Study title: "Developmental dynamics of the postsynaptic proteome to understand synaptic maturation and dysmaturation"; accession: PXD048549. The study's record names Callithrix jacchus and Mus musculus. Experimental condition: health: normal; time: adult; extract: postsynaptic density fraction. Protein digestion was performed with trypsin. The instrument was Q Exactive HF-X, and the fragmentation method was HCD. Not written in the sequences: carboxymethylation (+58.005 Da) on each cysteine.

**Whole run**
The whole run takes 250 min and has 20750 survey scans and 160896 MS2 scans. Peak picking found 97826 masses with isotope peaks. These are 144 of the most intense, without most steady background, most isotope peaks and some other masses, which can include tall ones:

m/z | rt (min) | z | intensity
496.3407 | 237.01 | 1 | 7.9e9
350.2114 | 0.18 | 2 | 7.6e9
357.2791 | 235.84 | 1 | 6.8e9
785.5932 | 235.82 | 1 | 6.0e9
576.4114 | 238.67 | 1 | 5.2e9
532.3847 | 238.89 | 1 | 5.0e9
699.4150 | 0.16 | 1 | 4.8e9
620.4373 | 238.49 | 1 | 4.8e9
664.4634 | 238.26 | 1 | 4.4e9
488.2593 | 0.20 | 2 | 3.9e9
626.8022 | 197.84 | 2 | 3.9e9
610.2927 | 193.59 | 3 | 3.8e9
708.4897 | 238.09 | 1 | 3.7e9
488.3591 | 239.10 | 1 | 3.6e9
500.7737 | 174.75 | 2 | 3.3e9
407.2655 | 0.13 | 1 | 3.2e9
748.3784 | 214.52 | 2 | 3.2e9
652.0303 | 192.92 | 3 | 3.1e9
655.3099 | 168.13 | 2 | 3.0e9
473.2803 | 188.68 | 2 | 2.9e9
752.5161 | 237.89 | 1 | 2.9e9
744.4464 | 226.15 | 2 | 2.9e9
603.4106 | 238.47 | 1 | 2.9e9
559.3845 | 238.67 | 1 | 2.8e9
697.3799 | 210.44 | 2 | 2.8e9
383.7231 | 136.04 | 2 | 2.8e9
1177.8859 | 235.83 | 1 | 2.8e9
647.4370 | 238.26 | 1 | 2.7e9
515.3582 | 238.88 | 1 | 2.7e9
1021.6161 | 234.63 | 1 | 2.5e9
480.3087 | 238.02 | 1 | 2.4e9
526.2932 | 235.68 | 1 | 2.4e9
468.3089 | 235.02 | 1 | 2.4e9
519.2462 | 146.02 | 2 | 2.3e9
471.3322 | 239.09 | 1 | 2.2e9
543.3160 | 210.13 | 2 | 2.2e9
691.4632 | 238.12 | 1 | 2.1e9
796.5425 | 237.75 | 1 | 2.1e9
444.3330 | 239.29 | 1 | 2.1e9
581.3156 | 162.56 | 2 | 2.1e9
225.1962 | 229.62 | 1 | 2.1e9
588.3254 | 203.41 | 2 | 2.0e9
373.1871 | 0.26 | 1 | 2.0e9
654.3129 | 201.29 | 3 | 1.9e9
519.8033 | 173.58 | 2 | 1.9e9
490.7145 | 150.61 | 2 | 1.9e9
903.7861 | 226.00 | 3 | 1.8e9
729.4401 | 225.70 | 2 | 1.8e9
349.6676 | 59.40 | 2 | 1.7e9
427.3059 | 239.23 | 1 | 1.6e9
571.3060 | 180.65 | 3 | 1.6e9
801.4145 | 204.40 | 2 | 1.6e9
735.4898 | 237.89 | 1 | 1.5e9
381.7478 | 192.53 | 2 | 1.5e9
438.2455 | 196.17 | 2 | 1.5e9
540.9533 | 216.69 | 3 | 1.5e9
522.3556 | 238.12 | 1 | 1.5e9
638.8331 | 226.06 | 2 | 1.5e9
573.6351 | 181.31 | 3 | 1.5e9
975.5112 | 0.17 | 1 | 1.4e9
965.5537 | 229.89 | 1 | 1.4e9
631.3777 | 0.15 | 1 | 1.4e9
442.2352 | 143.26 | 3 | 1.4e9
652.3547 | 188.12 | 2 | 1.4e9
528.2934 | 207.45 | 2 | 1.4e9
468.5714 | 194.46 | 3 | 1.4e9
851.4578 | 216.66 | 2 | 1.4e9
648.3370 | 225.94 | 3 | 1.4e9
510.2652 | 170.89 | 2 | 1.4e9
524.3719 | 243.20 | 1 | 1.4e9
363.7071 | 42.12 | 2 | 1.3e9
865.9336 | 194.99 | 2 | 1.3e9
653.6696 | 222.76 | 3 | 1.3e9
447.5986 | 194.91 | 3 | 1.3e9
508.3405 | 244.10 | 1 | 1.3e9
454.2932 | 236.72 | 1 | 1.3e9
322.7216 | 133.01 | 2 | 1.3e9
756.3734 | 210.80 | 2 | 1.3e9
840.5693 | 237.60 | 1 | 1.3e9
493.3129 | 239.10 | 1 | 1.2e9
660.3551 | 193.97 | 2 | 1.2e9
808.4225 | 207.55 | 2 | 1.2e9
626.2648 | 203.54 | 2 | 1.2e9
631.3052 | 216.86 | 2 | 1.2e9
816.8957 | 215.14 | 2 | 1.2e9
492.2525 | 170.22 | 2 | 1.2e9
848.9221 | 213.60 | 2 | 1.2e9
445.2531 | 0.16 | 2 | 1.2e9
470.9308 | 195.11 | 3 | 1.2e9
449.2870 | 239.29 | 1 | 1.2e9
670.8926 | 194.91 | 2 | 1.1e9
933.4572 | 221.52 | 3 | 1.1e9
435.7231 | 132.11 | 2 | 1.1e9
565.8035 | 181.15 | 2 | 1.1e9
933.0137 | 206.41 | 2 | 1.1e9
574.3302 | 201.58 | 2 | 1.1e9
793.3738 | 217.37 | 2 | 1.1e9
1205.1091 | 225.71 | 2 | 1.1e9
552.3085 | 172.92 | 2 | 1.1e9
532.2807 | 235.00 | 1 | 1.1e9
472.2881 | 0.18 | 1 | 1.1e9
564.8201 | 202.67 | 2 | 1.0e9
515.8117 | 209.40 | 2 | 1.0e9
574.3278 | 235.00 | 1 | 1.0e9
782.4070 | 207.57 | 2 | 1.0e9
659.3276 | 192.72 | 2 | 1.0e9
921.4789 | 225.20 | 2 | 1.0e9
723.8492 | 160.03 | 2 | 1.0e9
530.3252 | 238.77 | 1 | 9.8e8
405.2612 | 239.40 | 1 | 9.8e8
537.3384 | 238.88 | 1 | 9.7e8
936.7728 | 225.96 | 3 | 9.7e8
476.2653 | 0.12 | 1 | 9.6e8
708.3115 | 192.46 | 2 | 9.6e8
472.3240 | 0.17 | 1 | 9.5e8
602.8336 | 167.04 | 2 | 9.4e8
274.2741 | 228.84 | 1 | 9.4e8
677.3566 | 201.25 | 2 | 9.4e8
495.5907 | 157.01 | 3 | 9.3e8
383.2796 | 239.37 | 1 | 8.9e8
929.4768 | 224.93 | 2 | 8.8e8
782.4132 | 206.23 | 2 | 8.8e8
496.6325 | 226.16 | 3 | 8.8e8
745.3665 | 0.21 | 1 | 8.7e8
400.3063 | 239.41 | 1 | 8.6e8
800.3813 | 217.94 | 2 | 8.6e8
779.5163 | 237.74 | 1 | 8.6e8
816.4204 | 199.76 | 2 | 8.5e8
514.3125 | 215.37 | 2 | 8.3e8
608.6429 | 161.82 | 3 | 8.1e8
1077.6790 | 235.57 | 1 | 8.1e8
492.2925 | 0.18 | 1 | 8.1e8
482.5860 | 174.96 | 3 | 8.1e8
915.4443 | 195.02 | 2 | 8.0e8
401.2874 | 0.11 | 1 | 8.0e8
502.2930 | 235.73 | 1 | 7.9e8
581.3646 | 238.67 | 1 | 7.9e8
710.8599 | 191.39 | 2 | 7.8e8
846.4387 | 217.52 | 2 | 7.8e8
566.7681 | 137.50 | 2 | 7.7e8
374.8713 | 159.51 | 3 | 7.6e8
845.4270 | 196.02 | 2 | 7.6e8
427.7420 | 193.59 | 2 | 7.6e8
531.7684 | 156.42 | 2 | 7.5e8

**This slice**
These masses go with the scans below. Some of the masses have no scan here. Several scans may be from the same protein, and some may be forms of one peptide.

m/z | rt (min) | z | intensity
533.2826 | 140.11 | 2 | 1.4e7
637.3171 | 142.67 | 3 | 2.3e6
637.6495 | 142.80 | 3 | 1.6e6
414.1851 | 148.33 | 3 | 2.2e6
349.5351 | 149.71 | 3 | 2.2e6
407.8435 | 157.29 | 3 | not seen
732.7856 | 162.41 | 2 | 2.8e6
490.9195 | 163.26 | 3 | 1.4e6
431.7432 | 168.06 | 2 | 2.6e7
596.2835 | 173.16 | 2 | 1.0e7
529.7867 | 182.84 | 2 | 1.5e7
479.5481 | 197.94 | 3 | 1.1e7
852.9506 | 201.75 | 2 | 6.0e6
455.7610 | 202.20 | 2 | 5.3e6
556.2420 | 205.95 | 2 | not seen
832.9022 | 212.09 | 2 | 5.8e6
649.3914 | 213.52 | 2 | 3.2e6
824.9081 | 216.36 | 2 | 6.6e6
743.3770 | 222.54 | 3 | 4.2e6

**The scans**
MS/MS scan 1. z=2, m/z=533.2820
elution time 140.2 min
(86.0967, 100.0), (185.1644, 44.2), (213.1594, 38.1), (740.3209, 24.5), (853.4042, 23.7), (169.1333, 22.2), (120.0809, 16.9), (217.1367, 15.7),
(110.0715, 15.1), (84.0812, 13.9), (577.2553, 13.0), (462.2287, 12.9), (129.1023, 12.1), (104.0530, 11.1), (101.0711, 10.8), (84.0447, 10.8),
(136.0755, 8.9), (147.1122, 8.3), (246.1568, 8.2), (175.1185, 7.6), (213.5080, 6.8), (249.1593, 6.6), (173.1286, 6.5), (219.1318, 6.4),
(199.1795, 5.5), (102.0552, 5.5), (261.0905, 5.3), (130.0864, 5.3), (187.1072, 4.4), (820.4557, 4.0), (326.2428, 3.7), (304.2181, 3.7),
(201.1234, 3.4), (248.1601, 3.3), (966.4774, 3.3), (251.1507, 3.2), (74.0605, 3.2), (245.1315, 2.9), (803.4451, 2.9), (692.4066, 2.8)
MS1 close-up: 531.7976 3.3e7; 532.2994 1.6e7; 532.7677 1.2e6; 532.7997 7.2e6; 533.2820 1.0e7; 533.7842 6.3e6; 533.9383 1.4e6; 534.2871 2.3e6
Matches:
1. VLIYDSEAR (almost certain)
Source protein: Citron Rho-interacting kinase (CIT, F6XE30)
Labelled peaks: 175.1185 y1, 246.1568 y2, 462.2287 y4, 577.2553 y5, 740.3209 y6, 853.4042 y7, 966.4774 y8, 213.1594 b2, 326.2428 b3, 185.1644 a2, 84.0447 immonium E-H2O, 86.0967 immonium L/I, 102.0552 immonium E, 136.0755 immonium Y

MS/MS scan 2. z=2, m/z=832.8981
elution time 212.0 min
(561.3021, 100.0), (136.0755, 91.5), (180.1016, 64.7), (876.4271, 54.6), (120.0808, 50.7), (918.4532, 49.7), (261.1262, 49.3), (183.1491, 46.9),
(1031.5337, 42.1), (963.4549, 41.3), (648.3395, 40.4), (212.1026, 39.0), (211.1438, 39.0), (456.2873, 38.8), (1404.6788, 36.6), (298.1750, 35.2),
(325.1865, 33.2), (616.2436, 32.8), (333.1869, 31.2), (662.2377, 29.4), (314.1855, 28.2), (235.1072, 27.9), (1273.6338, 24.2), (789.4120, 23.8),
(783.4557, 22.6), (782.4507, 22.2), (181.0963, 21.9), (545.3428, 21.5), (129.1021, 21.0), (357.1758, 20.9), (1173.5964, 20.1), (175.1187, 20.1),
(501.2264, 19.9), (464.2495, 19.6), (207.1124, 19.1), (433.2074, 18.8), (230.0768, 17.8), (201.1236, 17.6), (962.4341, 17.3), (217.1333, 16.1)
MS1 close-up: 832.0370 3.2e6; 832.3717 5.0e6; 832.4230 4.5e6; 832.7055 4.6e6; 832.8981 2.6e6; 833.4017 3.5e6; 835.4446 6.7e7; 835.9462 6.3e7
Matches:
1. LM(ox)MNQLEEDLVSAR (highly likely)
Source protein: Citron Rho-interacting kinase (CIT, F6XE30)
Labelled peaks: 175.1187 y1, 333.1869 y3, 545.3428 y5, 789.4120 y7, 918.4532 y8, 1031.5337 y9, 1273.6338 y11, 1404.6788 y12, 261.1262 b2

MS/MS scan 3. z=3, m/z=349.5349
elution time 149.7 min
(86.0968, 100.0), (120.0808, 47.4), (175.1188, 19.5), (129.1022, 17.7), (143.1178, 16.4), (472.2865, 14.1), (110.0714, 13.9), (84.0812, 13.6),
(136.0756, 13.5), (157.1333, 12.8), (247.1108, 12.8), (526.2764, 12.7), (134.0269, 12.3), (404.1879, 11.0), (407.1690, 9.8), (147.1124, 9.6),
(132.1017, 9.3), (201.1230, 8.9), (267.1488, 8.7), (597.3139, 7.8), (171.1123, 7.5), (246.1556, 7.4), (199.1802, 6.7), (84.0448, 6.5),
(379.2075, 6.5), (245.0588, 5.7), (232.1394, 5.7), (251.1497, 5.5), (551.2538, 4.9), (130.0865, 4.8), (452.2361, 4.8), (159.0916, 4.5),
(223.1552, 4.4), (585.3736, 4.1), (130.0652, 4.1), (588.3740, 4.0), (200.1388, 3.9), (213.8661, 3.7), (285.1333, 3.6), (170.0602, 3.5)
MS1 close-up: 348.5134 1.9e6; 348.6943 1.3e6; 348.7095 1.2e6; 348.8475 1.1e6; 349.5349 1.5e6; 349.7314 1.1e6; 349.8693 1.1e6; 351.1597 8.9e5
Matches:
1. ALCLVDVKK (highly likely)
Source protein: Citron Rho-interacting kinase (CIT, F6XE30)
Labelled peaks: 147.1124 y1, 588.3740 y5, 129.1022 y1-H2O, 130.0865 y1-NH3, 157.1333 a2, 84.0812 immonium K-NH3, 86.0968 immonium L/I

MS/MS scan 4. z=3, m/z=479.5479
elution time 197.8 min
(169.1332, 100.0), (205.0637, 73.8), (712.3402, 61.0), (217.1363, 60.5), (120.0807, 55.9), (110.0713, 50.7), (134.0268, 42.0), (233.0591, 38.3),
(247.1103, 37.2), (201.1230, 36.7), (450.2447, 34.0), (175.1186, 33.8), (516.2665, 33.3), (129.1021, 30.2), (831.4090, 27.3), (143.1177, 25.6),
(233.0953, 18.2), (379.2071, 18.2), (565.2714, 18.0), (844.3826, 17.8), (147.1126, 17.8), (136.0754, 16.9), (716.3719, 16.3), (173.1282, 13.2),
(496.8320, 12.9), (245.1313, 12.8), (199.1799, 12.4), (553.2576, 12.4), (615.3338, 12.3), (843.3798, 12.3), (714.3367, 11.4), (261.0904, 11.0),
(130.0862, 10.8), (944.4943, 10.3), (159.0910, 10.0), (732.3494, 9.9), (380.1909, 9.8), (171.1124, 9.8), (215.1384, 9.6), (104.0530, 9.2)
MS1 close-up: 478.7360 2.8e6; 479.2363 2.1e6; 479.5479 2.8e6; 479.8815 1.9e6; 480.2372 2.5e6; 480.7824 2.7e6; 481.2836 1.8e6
Matches:
1. CAVCLDTVHFGR (almost certain)
Source protein: Citron Rho-interacting kinase (CIT, F6XE30)
Labelled peaks: 175.1186 y1, 379.2071 y3, 516.2665 y4, 615.3338 y5, 831.4090 y7, 944.4943 y8, 553.2576 y9++, 233.0591 b2, 134.0268 a1, 205.0637 a2, 143.1177 int. AV-CO, 171.1124 int. AV, 173.1282 int. TV-CO, 201.1230 int. TV, 233.0953 int. VC-CO, 261.0904 int. VC, 110.0713 immonium H, 120.0807 immonium F

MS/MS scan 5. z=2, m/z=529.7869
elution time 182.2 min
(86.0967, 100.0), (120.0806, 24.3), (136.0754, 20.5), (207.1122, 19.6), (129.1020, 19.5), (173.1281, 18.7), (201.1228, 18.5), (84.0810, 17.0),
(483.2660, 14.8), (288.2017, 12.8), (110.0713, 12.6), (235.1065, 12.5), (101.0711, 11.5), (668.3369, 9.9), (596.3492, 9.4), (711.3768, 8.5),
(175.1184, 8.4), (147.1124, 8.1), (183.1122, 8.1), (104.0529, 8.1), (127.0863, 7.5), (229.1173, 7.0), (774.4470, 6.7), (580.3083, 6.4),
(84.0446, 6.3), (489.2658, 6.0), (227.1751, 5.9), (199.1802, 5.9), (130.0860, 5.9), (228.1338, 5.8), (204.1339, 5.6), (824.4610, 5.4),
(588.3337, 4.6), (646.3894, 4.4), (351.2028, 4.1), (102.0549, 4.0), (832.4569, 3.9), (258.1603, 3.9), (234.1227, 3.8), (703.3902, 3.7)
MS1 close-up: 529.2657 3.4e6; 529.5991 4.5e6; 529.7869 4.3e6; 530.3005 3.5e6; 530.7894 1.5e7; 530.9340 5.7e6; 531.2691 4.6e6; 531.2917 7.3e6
Matches:
1. AYLDIPNPR (almost certain)
Source protein: Citron Rho-interacting kinase (CIT, F6XE30)
Labelled peaks: 175.1184 y1, 483.2660 y4, 596.3492 y5, 711.3768 y6, 824.4610 y7, 235.1065 b2, 207.1122 a2, 201.1228 int. LD-CO, 229.1173 int. LD, 86.0967 immonium L/I, 136.0754 immonium Y

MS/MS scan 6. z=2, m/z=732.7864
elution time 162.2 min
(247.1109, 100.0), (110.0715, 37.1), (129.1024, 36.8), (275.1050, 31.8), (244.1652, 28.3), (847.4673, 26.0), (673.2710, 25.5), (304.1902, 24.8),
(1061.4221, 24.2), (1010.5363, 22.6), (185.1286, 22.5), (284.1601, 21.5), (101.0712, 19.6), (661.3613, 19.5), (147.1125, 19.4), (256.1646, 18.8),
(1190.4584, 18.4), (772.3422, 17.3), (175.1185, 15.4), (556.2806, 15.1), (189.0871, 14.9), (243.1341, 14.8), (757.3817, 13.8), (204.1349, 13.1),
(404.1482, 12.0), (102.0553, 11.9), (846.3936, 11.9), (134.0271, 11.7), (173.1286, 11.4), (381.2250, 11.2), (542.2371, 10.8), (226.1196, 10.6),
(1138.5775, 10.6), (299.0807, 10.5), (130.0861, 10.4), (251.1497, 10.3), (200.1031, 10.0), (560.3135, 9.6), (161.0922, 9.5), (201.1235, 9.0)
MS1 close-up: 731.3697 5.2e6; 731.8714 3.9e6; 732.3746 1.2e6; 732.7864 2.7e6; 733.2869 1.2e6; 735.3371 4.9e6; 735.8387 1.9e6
Matches:
1. CLECQVMCHPK (almost certain)
Source protein: Citron Rho-interacting kinase (CIT, F6XE30)
Labelled peaks: 147.1125 y1, 244.1652 y2, 381.2250 y3, 542.2371 y4, 673.2710 y5, 772.3422 y6, 1061.4221 y8, 1190.4584 y9, 275.1050 b2, 404.1482 b3, 129.1024 y1-H2O, 130.0861 y1-NH3, 134.0271 a1, 247.1109 a2, 243.1341 int. LE, 299.0807 int. CH, 101.0712 immonium Q, 102.0553 immonium E, 110.0715 immonium H

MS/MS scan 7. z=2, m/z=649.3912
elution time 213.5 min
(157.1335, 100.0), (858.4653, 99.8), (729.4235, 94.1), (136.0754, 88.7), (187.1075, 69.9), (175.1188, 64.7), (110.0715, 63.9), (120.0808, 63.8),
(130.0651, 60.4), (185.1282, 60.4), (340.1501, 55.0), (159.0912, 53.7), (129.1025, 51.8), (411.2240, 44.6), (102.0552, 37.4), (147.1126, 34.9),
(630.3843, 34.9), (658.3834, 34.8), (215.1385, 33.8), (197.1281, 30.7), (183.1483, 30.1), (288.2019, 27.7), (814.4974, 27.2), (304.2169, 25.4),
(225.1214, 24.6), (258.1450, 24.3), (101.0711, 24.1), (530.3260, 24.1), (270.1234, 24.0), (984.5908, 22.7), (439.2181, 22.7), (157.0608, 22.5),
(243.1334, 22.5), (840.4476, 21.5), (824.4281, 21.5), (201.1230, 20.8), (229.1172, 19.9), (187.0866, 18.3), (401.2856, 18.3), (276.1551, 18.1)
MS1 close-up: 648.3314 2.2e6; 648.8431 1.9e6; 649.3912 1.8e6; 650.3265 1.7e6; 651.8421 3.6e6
Matches:
1. AIEGLALGLALEK (almost certain)
Source protein: Voltage-dependent R-type calcium channel subunit alpha (CACNA1E, F7IHT7)
Labelled peaks: 147.1126 y1, 276.1551 y2, 630.3843 y6, 814.4974 y8, 185.1282 b2, 129.1025 y1-H2O, 258.1450 y2-H2O, 157.1335 a2, 102.0552 immonium E

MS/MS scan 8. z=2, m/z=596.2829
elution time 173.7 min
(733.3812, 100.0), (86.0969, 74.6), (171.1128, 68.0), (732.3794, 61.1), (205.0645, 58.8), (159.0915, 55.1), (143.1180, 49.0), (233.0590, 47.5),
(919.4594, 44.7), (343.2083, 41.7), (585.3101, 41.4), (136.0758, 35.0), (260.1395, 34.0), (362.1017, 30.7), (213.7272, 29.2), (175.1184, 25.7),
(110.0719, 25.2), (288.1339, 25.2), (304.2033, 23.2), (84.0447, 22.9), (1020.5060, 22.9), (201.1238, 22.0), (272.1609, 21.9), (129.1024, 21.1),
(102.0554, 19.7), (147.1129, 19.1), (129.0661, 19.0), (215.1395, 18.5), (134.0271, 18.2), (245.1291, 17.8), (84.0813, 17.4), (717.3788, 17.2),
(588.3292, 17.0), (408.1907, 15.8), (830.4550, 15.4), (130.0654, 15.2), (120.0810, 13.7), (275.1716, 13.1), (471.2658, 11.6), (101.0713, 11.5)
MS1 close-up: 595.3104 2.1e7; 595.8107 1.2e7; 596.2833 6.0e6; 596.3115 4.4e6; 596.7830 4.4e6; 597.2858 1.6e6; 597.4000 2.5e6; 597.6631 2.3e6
Matches:
1. CAELEEALQK (almost certain)
Source protein: Citron Rho-interacting kinase (CIT, F6XE30)
Labelled peaks: 147.1129 y1, 275.1716 y2, 588.3292 y5, 717.3788 y6, 830.4550 y7, 233.0590 b2, 362.1017 b3, 129.1024 y1-H2O, 134.0271 a1, 205.0645 a2, 84.0447 immonium E-H2O, 84.0813 immonium K-NH3, 86.0969 immonium L/I, 101.0713 immonium Q, 102.0554 immonium E

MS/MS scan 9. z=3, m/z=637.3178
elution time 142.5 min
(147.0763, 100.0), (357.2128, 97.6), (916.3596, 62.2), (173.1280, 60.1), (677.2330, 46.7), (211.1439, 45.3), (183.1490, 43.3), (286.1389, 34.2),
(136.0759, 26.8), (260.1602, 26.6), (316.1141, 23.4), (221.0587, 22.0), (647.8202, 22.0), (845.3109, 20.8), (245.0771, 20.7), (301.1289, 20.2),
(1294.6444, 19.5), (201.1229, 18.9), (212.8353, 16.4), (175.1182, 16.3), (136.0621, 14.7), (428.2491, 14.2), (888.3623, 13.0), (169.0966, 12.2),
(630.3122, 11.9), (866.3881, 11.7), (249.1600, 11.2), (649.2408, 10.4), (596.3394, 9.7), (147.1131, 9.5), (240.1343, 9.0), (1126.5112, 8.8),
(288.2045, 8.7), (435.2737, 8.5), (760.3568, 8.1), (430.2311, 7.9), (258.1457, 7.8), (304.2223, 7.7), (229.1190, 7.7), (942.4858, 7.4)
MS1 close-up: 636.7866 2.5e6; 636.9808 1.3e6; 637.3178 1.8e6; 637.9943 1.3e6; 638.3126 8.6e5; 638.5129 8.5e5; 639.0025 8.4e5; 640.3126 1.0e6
Matches:
1. SLDEAVPAEGEKEHELR with an M+1 precursor (about even)
Source protein: Voltage-dependent R-type calcium channel subunit alpha (CACNA1E, F7IHT7), if the peptide is right
Labelled peaks: 175.1182 y1, 288.2045 y2, 1294.6444 y11, 647.8202 y11++, 201.1229 b2, 173.1280 a2

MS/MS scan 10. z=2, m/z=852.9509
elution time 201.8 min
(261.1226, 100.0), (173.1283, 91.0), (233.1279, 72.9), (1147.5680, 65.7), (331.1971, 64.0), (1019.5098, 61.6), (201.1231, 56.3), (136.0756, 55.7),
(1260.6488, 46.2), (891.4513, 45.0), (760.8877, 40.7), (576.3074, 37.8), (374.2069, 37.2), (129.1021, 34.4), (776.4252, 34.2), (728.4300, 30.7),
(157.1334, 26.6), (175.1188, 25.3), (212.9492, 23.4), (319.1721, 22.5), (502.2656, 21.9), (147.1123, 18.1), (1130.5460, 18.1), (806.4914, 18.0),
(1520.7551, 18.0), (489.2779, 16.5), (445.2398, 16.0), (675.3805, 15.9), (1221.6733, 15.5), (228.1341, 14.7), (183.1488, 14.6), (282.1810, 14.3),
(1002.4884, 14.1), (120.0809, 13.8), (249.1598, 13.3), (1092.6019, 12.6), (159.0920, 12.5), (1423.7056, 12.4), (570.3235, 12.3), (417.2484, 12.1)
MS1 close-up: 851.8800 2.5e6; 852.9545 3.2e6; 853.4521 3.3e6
Matches:
1. ALPYLQQDTVSGLSGR (almost certain)
Source protein: Voltage-dependent R-type calcium channel subunit alpha (CACNA1E, F7IHT7)
Labelled peaks: 175.1188 y1, 319.1721 y3, 489.2779 y5, 576.3074 y6, 675.3805 y7, 776.4252 y8, 891.4513 y9, 1019.5098 y10, 1147.5680 y11, 1260.6488 y12, 1423.7056 y13, 1520.7551 y14, 760.8877 y14++, 282.1810 b3, 445.2398 b4, 1002.4884 y10-NH3, 1130.5460 y11-NH3, 157.1334 a2, 417.2484 a4, 173.1283 int. TV-CO, 201.1231 int. TV, 233.1279 int. PY-CO, 261.1226 int. PY, 374.2069 int. LPY, 502.2656 int. PYLQ, 136.0756 immonium Y

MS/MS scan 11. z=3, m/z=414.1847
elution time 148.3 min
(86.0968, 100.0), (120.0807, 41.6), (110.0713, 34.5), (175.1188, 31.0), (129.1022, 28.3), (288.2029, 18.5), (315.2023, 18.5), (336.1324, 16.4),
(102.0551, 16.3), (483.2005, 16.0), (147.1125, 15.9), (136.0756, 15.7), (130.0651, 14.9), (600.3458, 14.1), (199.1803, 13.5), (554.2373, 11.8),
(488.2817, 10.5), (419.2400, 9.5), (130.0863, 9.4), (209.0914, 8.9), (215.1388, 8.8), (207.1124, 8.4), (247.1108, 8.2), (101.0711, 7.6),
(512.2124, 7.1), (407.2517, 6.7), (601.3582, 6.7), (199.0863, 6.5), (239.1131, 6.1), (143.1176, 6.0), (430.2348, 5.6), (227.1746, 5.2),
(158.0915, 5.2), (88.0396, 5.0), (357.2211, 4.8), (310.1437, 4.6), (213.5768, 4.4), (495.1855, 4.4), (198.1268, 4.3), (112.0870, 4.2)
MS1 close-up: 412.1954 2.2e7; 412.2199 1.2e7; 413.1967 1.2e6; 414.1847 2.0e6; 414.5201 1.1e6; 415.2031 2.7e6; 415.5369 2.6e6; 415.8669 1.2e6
Matches:
1. ATHFTEAFCR (more likely than not)
Source protein: Citron Rho-interacting kinase (CIT, F6XE30), if the peptide is right
Labelled peaks: 175.1188 y1, 336.1324 y2, 483.2005 y3, 554.2373 y4, 158.0915 y1-NH3, 102.0551 immonium E, 110.0713 immonium H, 112.0870 immonium R-NH3, 120.0807 immonium F

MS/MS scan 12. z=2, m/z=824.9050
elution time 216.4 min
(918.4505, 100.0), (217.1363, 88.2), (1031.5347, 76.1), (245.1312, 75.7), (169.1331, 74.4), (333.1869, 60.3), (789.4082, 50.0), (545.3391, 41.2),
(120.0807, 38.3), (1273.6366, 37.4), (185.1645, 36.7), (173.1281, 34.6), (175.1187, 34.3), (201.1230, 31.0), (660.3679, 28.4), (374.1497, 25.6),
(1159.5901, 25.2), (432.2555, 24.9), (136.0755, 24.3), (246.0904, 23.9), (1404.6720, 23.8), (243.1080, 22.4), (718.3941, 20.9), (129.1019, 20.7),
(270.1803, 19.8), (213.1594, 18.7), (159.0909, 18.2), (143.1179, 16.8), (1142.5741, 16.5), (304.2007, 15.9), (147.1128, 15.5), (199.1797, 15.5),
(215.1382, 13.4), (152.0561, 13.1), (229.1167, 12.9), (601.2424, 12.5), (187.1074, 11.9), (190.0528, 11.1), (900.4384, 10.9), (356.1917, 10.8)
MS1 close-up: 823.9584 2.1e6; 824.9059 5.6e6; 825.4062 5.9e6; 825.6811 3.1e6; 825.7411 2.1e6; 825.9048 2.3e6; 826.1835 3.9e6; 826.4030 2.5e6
Against scan 2, this peptide measures about 15.99 Da lighter. The peaks in common include scan 2's y1, y3, y5, y7, y8, y9, y11 and y12.
Matches:
1. LMMNQLEEDLVSAR (almost certain)
Source protein: Citron Rho-interacting kinase (CIT, F6XE30)
Labelled peaks: 175.1187 y1, 333.1869 y3, 432.2555 y4, 545.3391 y5, 660.3679 y6, 789.4082 y7, 918.4505 y8, 1031.5347 y9, 1159.5901 y10, 1273.6366 y11, 1404.6720 y12, 245.1312 b2, 900.4384 y8-H2O, 1142.5741 y10-NH3, 601.2424 b5-NH3, 217.1363 a2, 185.1645 int. LV-CO, 187.1074 int. VS, 201.1230 int. DL-CO, 213.1594 int. LV, 229.1167 int. DL, 243.1080 int. NQ, 246.0904 int. MN, 356.1917 int. NQL, 374.1497 int. MNQ

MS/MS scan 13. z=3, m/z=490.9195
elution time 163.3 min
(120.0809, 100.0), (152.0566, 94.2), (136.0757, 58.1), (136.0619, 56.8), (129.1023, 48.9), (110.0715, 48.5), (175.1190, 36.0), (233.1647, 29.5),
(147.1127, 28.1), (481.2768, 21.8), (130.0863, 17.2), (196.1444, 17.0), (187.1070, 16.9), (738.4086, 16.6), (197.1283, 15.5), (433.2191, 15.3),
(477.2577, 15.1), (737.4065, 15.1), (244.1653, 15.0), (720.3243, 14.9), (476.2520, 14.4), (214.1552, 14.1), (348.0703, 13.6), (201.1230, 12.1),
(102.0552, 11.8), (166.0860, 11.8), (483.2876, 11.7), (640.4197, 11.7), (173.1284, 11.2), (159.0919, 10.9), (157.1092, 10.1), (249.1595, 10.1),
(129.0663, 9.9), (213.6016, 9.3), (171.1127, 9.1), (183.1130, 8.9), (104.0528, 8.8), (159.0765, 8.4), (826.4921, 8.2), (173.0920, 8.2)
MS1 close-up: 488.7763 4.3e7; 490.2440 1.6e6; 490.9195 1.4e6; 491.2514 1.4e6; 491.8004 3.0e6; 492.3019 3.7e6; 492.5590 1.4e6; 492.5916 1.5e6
Matches:
1. RFEIPDEEHGLK with an M+1 precursor (less likely)
2. NIIHGSDSVKSADK (less likely)
Another sequence also explains some of the peaks.
Source protein: Inositol polyphosphate 5-phosphatase OCRL (OCRL, U3DMC0), if the peptide is right
Labelled peaks, taking the likeliest candidate: 147.1127 y1, 433.2191 b3, 129.1023 y1-H2O, 130.0863 y1-NH3, 102.0552 immonium E, 110.0715 immonium H, 120.0809 immonium F

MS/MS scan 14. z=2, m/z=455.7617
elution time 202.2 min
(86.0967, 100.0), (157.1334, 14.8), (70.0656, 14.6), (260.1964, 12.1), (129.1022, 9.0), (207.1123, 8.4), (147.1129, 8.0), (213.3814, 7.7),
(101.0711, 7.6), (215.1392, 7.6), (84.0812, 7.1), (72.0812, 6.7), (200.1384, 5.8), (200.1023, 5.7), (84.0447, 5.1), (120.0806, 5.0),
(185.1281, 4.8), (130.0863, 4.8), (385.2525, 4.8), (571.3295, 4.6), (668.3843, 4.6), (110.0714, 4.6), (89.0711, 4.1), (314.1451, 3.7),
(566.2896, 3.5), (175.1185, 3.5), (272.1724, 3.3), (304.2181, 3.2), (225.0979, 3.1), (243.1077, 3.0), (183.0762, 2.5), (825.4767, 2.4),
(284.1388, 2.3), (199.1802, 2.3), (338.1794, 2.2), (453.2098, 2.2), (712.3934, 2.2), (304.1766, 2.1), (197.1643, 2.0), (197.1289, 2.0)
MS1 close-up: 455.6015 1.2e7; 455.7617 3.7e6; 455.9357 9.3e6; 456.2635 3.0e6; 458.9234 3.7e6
Matches:
1. ELPWLPR (almost certain)
Source protein: Voltage-dependent R-type calcium channel subunit alpha (CACNA1E, F7IHT7)
Labelled peaks: 175.1185 y1, 272.1724 y2, 385.2525 y3, 571.3295 y4, 668.3843 y5, 215.1392 a2, 284.1388 int. PW, 70.0656 immonium P, 84.0447 immonium E-H2O, 86.0967 immonium L/I

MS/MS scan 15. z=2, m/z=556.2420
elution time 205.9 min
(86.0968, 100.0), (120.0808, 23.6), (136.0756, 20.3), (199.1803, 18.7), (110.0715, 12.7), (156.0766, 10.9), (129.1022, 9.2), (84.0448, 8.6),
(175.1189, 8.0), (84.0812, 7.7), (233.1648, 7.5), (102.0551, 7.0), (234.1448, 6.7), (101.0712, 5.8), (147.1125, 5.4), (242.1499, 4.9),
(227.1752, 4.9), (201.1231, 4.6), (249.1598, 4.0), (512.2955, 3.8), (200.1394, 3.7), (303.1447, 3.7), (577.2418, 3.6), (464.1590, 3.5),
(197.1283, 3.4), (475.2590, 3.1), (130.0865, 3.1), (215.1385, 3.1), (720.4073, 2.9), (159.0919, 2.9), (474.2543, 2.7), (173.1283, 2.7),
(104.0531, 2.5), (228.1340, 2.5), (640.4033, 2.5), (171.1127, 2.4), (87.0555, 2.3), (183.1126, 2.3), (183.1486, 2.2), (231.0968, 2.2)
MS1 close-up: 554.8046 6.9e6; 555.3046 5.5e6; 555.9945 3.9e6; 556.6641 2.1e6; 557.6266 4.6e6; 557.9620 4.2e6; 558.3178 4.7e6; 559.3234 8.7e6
Matches:
1. EEYLLCFH (about even)
Source protein: Citron Rho-interacting kinase (CIT, F6XE30), if the peptide is right
Labelled peaks: 156.0766 y1, 303.1447 y2, 464.1590 y3, 577.2418 y4, 102.0551 a1, 231.0968 a2, 199.1803 int. LL-CO, 227.1752 int. LL, 84.0448 immonium E-H2O, 86.0968 immonium L/I, 110.0715 immonium H, 120.0808 immonium F, 136.0756 immonium Y

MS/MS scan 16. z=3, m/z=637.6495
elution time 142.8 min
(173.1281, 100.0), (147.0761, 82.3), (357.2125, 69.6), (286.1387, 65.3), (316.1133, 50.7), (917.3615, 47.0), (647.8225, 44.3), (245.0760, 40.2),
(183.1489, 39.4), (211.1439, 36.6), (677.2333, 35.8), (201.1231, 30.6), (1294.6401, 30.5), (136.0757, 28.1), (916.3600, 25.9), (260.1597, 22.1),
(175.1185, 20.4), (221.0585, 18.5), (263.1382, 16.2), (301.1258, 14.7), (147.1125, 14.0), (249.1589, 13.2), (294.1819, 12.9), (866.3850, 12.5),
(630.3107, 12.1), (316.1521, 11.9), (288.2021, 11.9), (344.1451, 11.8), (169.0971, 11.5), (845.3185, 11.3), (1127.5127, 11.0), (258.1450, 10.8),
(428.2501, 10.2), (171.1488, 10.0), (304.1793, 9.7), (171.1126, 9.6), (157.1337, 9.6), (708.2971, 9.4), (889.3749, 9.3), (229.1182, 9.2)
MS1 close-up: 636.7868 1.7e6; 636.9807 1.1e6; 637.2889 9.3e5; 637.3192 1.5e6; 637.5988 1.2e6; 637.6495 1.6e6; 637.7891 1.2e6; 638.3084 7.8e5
Matches:
1. SLDEAVPAEGEKEHELR with an M+2 precursor (more likely than not)
Source protein: Voltage-dependent R-type calcium channel subunit alpha (CACNA1E, F7IHT7), if the peptide is right
Labelled peaks: 175.1185 y1, 288.2021 y2, 1294.6401 y11, 647.8225 y11++, 201.1231 b2, 316.1521 b3, 173.1281 a2, 316.1133 int. DEA

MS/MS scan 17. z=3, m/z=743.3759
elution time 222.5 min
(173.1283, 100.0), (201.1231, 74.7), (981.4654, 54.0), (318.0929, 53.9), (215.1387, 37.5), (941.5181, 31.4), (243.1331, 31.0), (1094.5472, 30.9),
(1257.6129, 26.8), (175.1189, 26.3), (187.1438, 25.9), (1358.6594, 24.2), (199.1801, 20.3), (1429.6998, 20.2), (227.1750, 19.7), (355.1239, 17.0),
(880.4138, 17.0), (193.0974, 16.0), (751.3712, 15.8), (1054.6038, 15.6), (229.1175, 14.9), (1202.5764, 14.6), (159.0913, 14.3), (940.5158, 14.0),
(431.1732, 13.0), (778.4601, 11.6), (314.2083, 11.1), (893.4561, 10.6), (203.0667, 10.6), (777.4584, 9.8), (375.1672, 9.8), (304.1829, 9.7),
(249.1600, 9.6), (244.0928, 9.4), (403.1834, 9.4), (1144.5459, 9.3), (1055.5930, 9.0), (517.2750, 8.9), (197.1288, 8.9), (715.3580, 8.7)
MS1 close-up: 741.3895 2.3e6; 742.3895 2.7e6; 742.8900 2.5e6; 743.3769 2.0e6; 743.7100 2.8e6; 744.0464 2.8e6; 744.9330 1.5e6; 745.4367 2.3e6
Matches:
1. SLLEQDLATYITECSSLKR (almost certain)
Source protein: Citron Rho-interacting kinase (CIT, F6XE30)
Labelled peaks: 175.1189 y1, 751.3712 y6, 880.4138 y7, 981.4654 y8, 1094.5472 y9, 1257.6129 y10, 1358.6594 y11, 1429.6998 y12, 715.3580 y12++, 201.1231 b2, 314.2083 b3, 173.1283 a2, 187.1438 int. IT-CO, 197.1288 int. IT-H2O, 199.1801 int. LL-CO, 215.1387 int. IT, 227.1750 int. LL, 229.1175 int. DL, 243.1331 int. LE, 244.0928 int. QD

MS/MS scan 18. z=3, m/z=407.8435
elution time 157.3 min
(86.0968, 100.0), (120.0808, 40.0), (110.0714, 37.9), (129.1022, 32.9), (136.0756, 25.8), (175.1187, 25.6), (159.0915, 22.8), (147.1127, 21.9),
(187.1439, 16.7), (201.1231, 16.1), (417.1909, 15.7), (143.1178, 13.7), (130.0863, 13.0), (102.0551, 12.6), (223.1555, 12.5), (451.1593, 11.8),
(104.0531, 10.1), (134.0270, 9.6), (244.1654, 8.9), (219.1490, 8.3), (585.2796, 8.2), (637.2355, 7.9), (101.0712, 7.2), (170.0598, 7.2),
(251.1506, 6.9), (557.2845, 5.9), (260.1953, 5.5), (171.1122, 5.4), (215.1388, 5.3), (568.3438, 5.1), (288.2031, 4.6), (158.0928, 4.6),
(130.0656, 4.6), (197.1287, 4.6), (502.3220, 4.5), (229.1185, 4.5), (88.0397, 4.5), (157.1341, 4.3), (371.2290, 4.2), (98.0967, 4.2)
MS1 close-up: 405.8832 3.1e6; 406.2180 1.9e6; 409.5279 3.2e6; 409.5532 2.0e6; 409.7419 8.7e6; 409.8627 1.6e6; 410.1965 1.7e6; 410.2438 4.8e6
Matches:
1. CRVPAWCDR (highly likely)
Source protein: Inositol polyphosphate 5-phosphatase OCRL (OCRL, U3DMC0)
Labelled peaks: 175.1187 y1, 451.1593 y3, 637.2355 y4, 417.1909 b3, 585.2796 b5, 158.0928 y1-NH3, 134.0270 a1, 557.2845 a5, 88.0397 immonium D, 159.0915 immonium W

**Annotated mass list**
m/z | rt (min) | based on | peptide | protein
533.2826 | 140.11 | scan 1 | VLIYDSEAR | CIT
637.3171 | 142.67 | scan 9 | SLDEAVPAEGEKEHELR with an M+1 precursor (uncertain) | CACNA1E, if the peptide is right
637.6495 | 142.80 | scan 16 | SLDEAVPAEGEKEHELR with an M+2 precursor (uncertain) | CACNA1E, if the peptide is right
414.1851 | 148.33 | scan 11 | ATHFTEAFCR (uncertain) | CIT, if the peptide is right
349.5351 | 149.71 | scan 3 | ALCLVDVKK | CIT
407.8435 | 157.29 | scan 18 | CRVPAWCDR | OCRL
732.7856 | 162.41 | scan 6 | CLECQVMCHPK | CIT
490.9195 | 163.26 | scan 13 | RFEIPDEEHGLK with an M+1 precursor (only a guess) | OCRL, if the peptide is right
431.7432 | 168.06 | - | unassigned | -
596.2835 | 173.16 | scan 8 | CAELEEALQK | CIT
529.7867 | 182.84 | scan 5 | AYLDIPNPR | CIT
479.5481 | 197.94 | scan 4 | CAVCLDTVHFGR | CIT
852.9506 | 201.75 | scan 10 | ALPYLQQDTVSGLSGR | CACNA1E
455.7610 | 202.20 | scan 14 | ELPWLPR | CACNA1E
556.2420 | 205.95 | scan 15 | EEYLLCFH (only a guess) | CIT, if the peptide is right
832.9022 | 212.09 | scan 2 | LM(ox)MNQLEEDLVSAR | CIT
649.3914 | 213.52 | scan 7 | AIEGLALGLALEK | CACNA1E
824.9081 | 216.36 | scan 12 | LMMNQLEEDLVSAR | CIT
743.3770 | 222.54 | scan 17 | SLLEQDLATYITECSSLKR | CIT

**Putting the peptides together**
- Scans 1, 2, 3, 4, 5, 6, 8, 12 and 17: 8 peptides of Citron Rho-interacting kinase (CIT, F6XE30). These scans cover residues 501-519, 566-579, 1314-1323, 1418-1429, 1434-1444, 1517-1525, 1695-1703 and 1906-1914 of its 2069 residues. Scans 11 and 15 may belong here too.
- Scans 7, 10 and 14: 3 peptides of Voltage-dependent R-type calcium channel subunit alpha (CACNA1E, F7IHT7). These scans cover residues 832-844, 880-886 and 1917-1932 of its 2313 residues. Scans 9 and 16 may belong here too.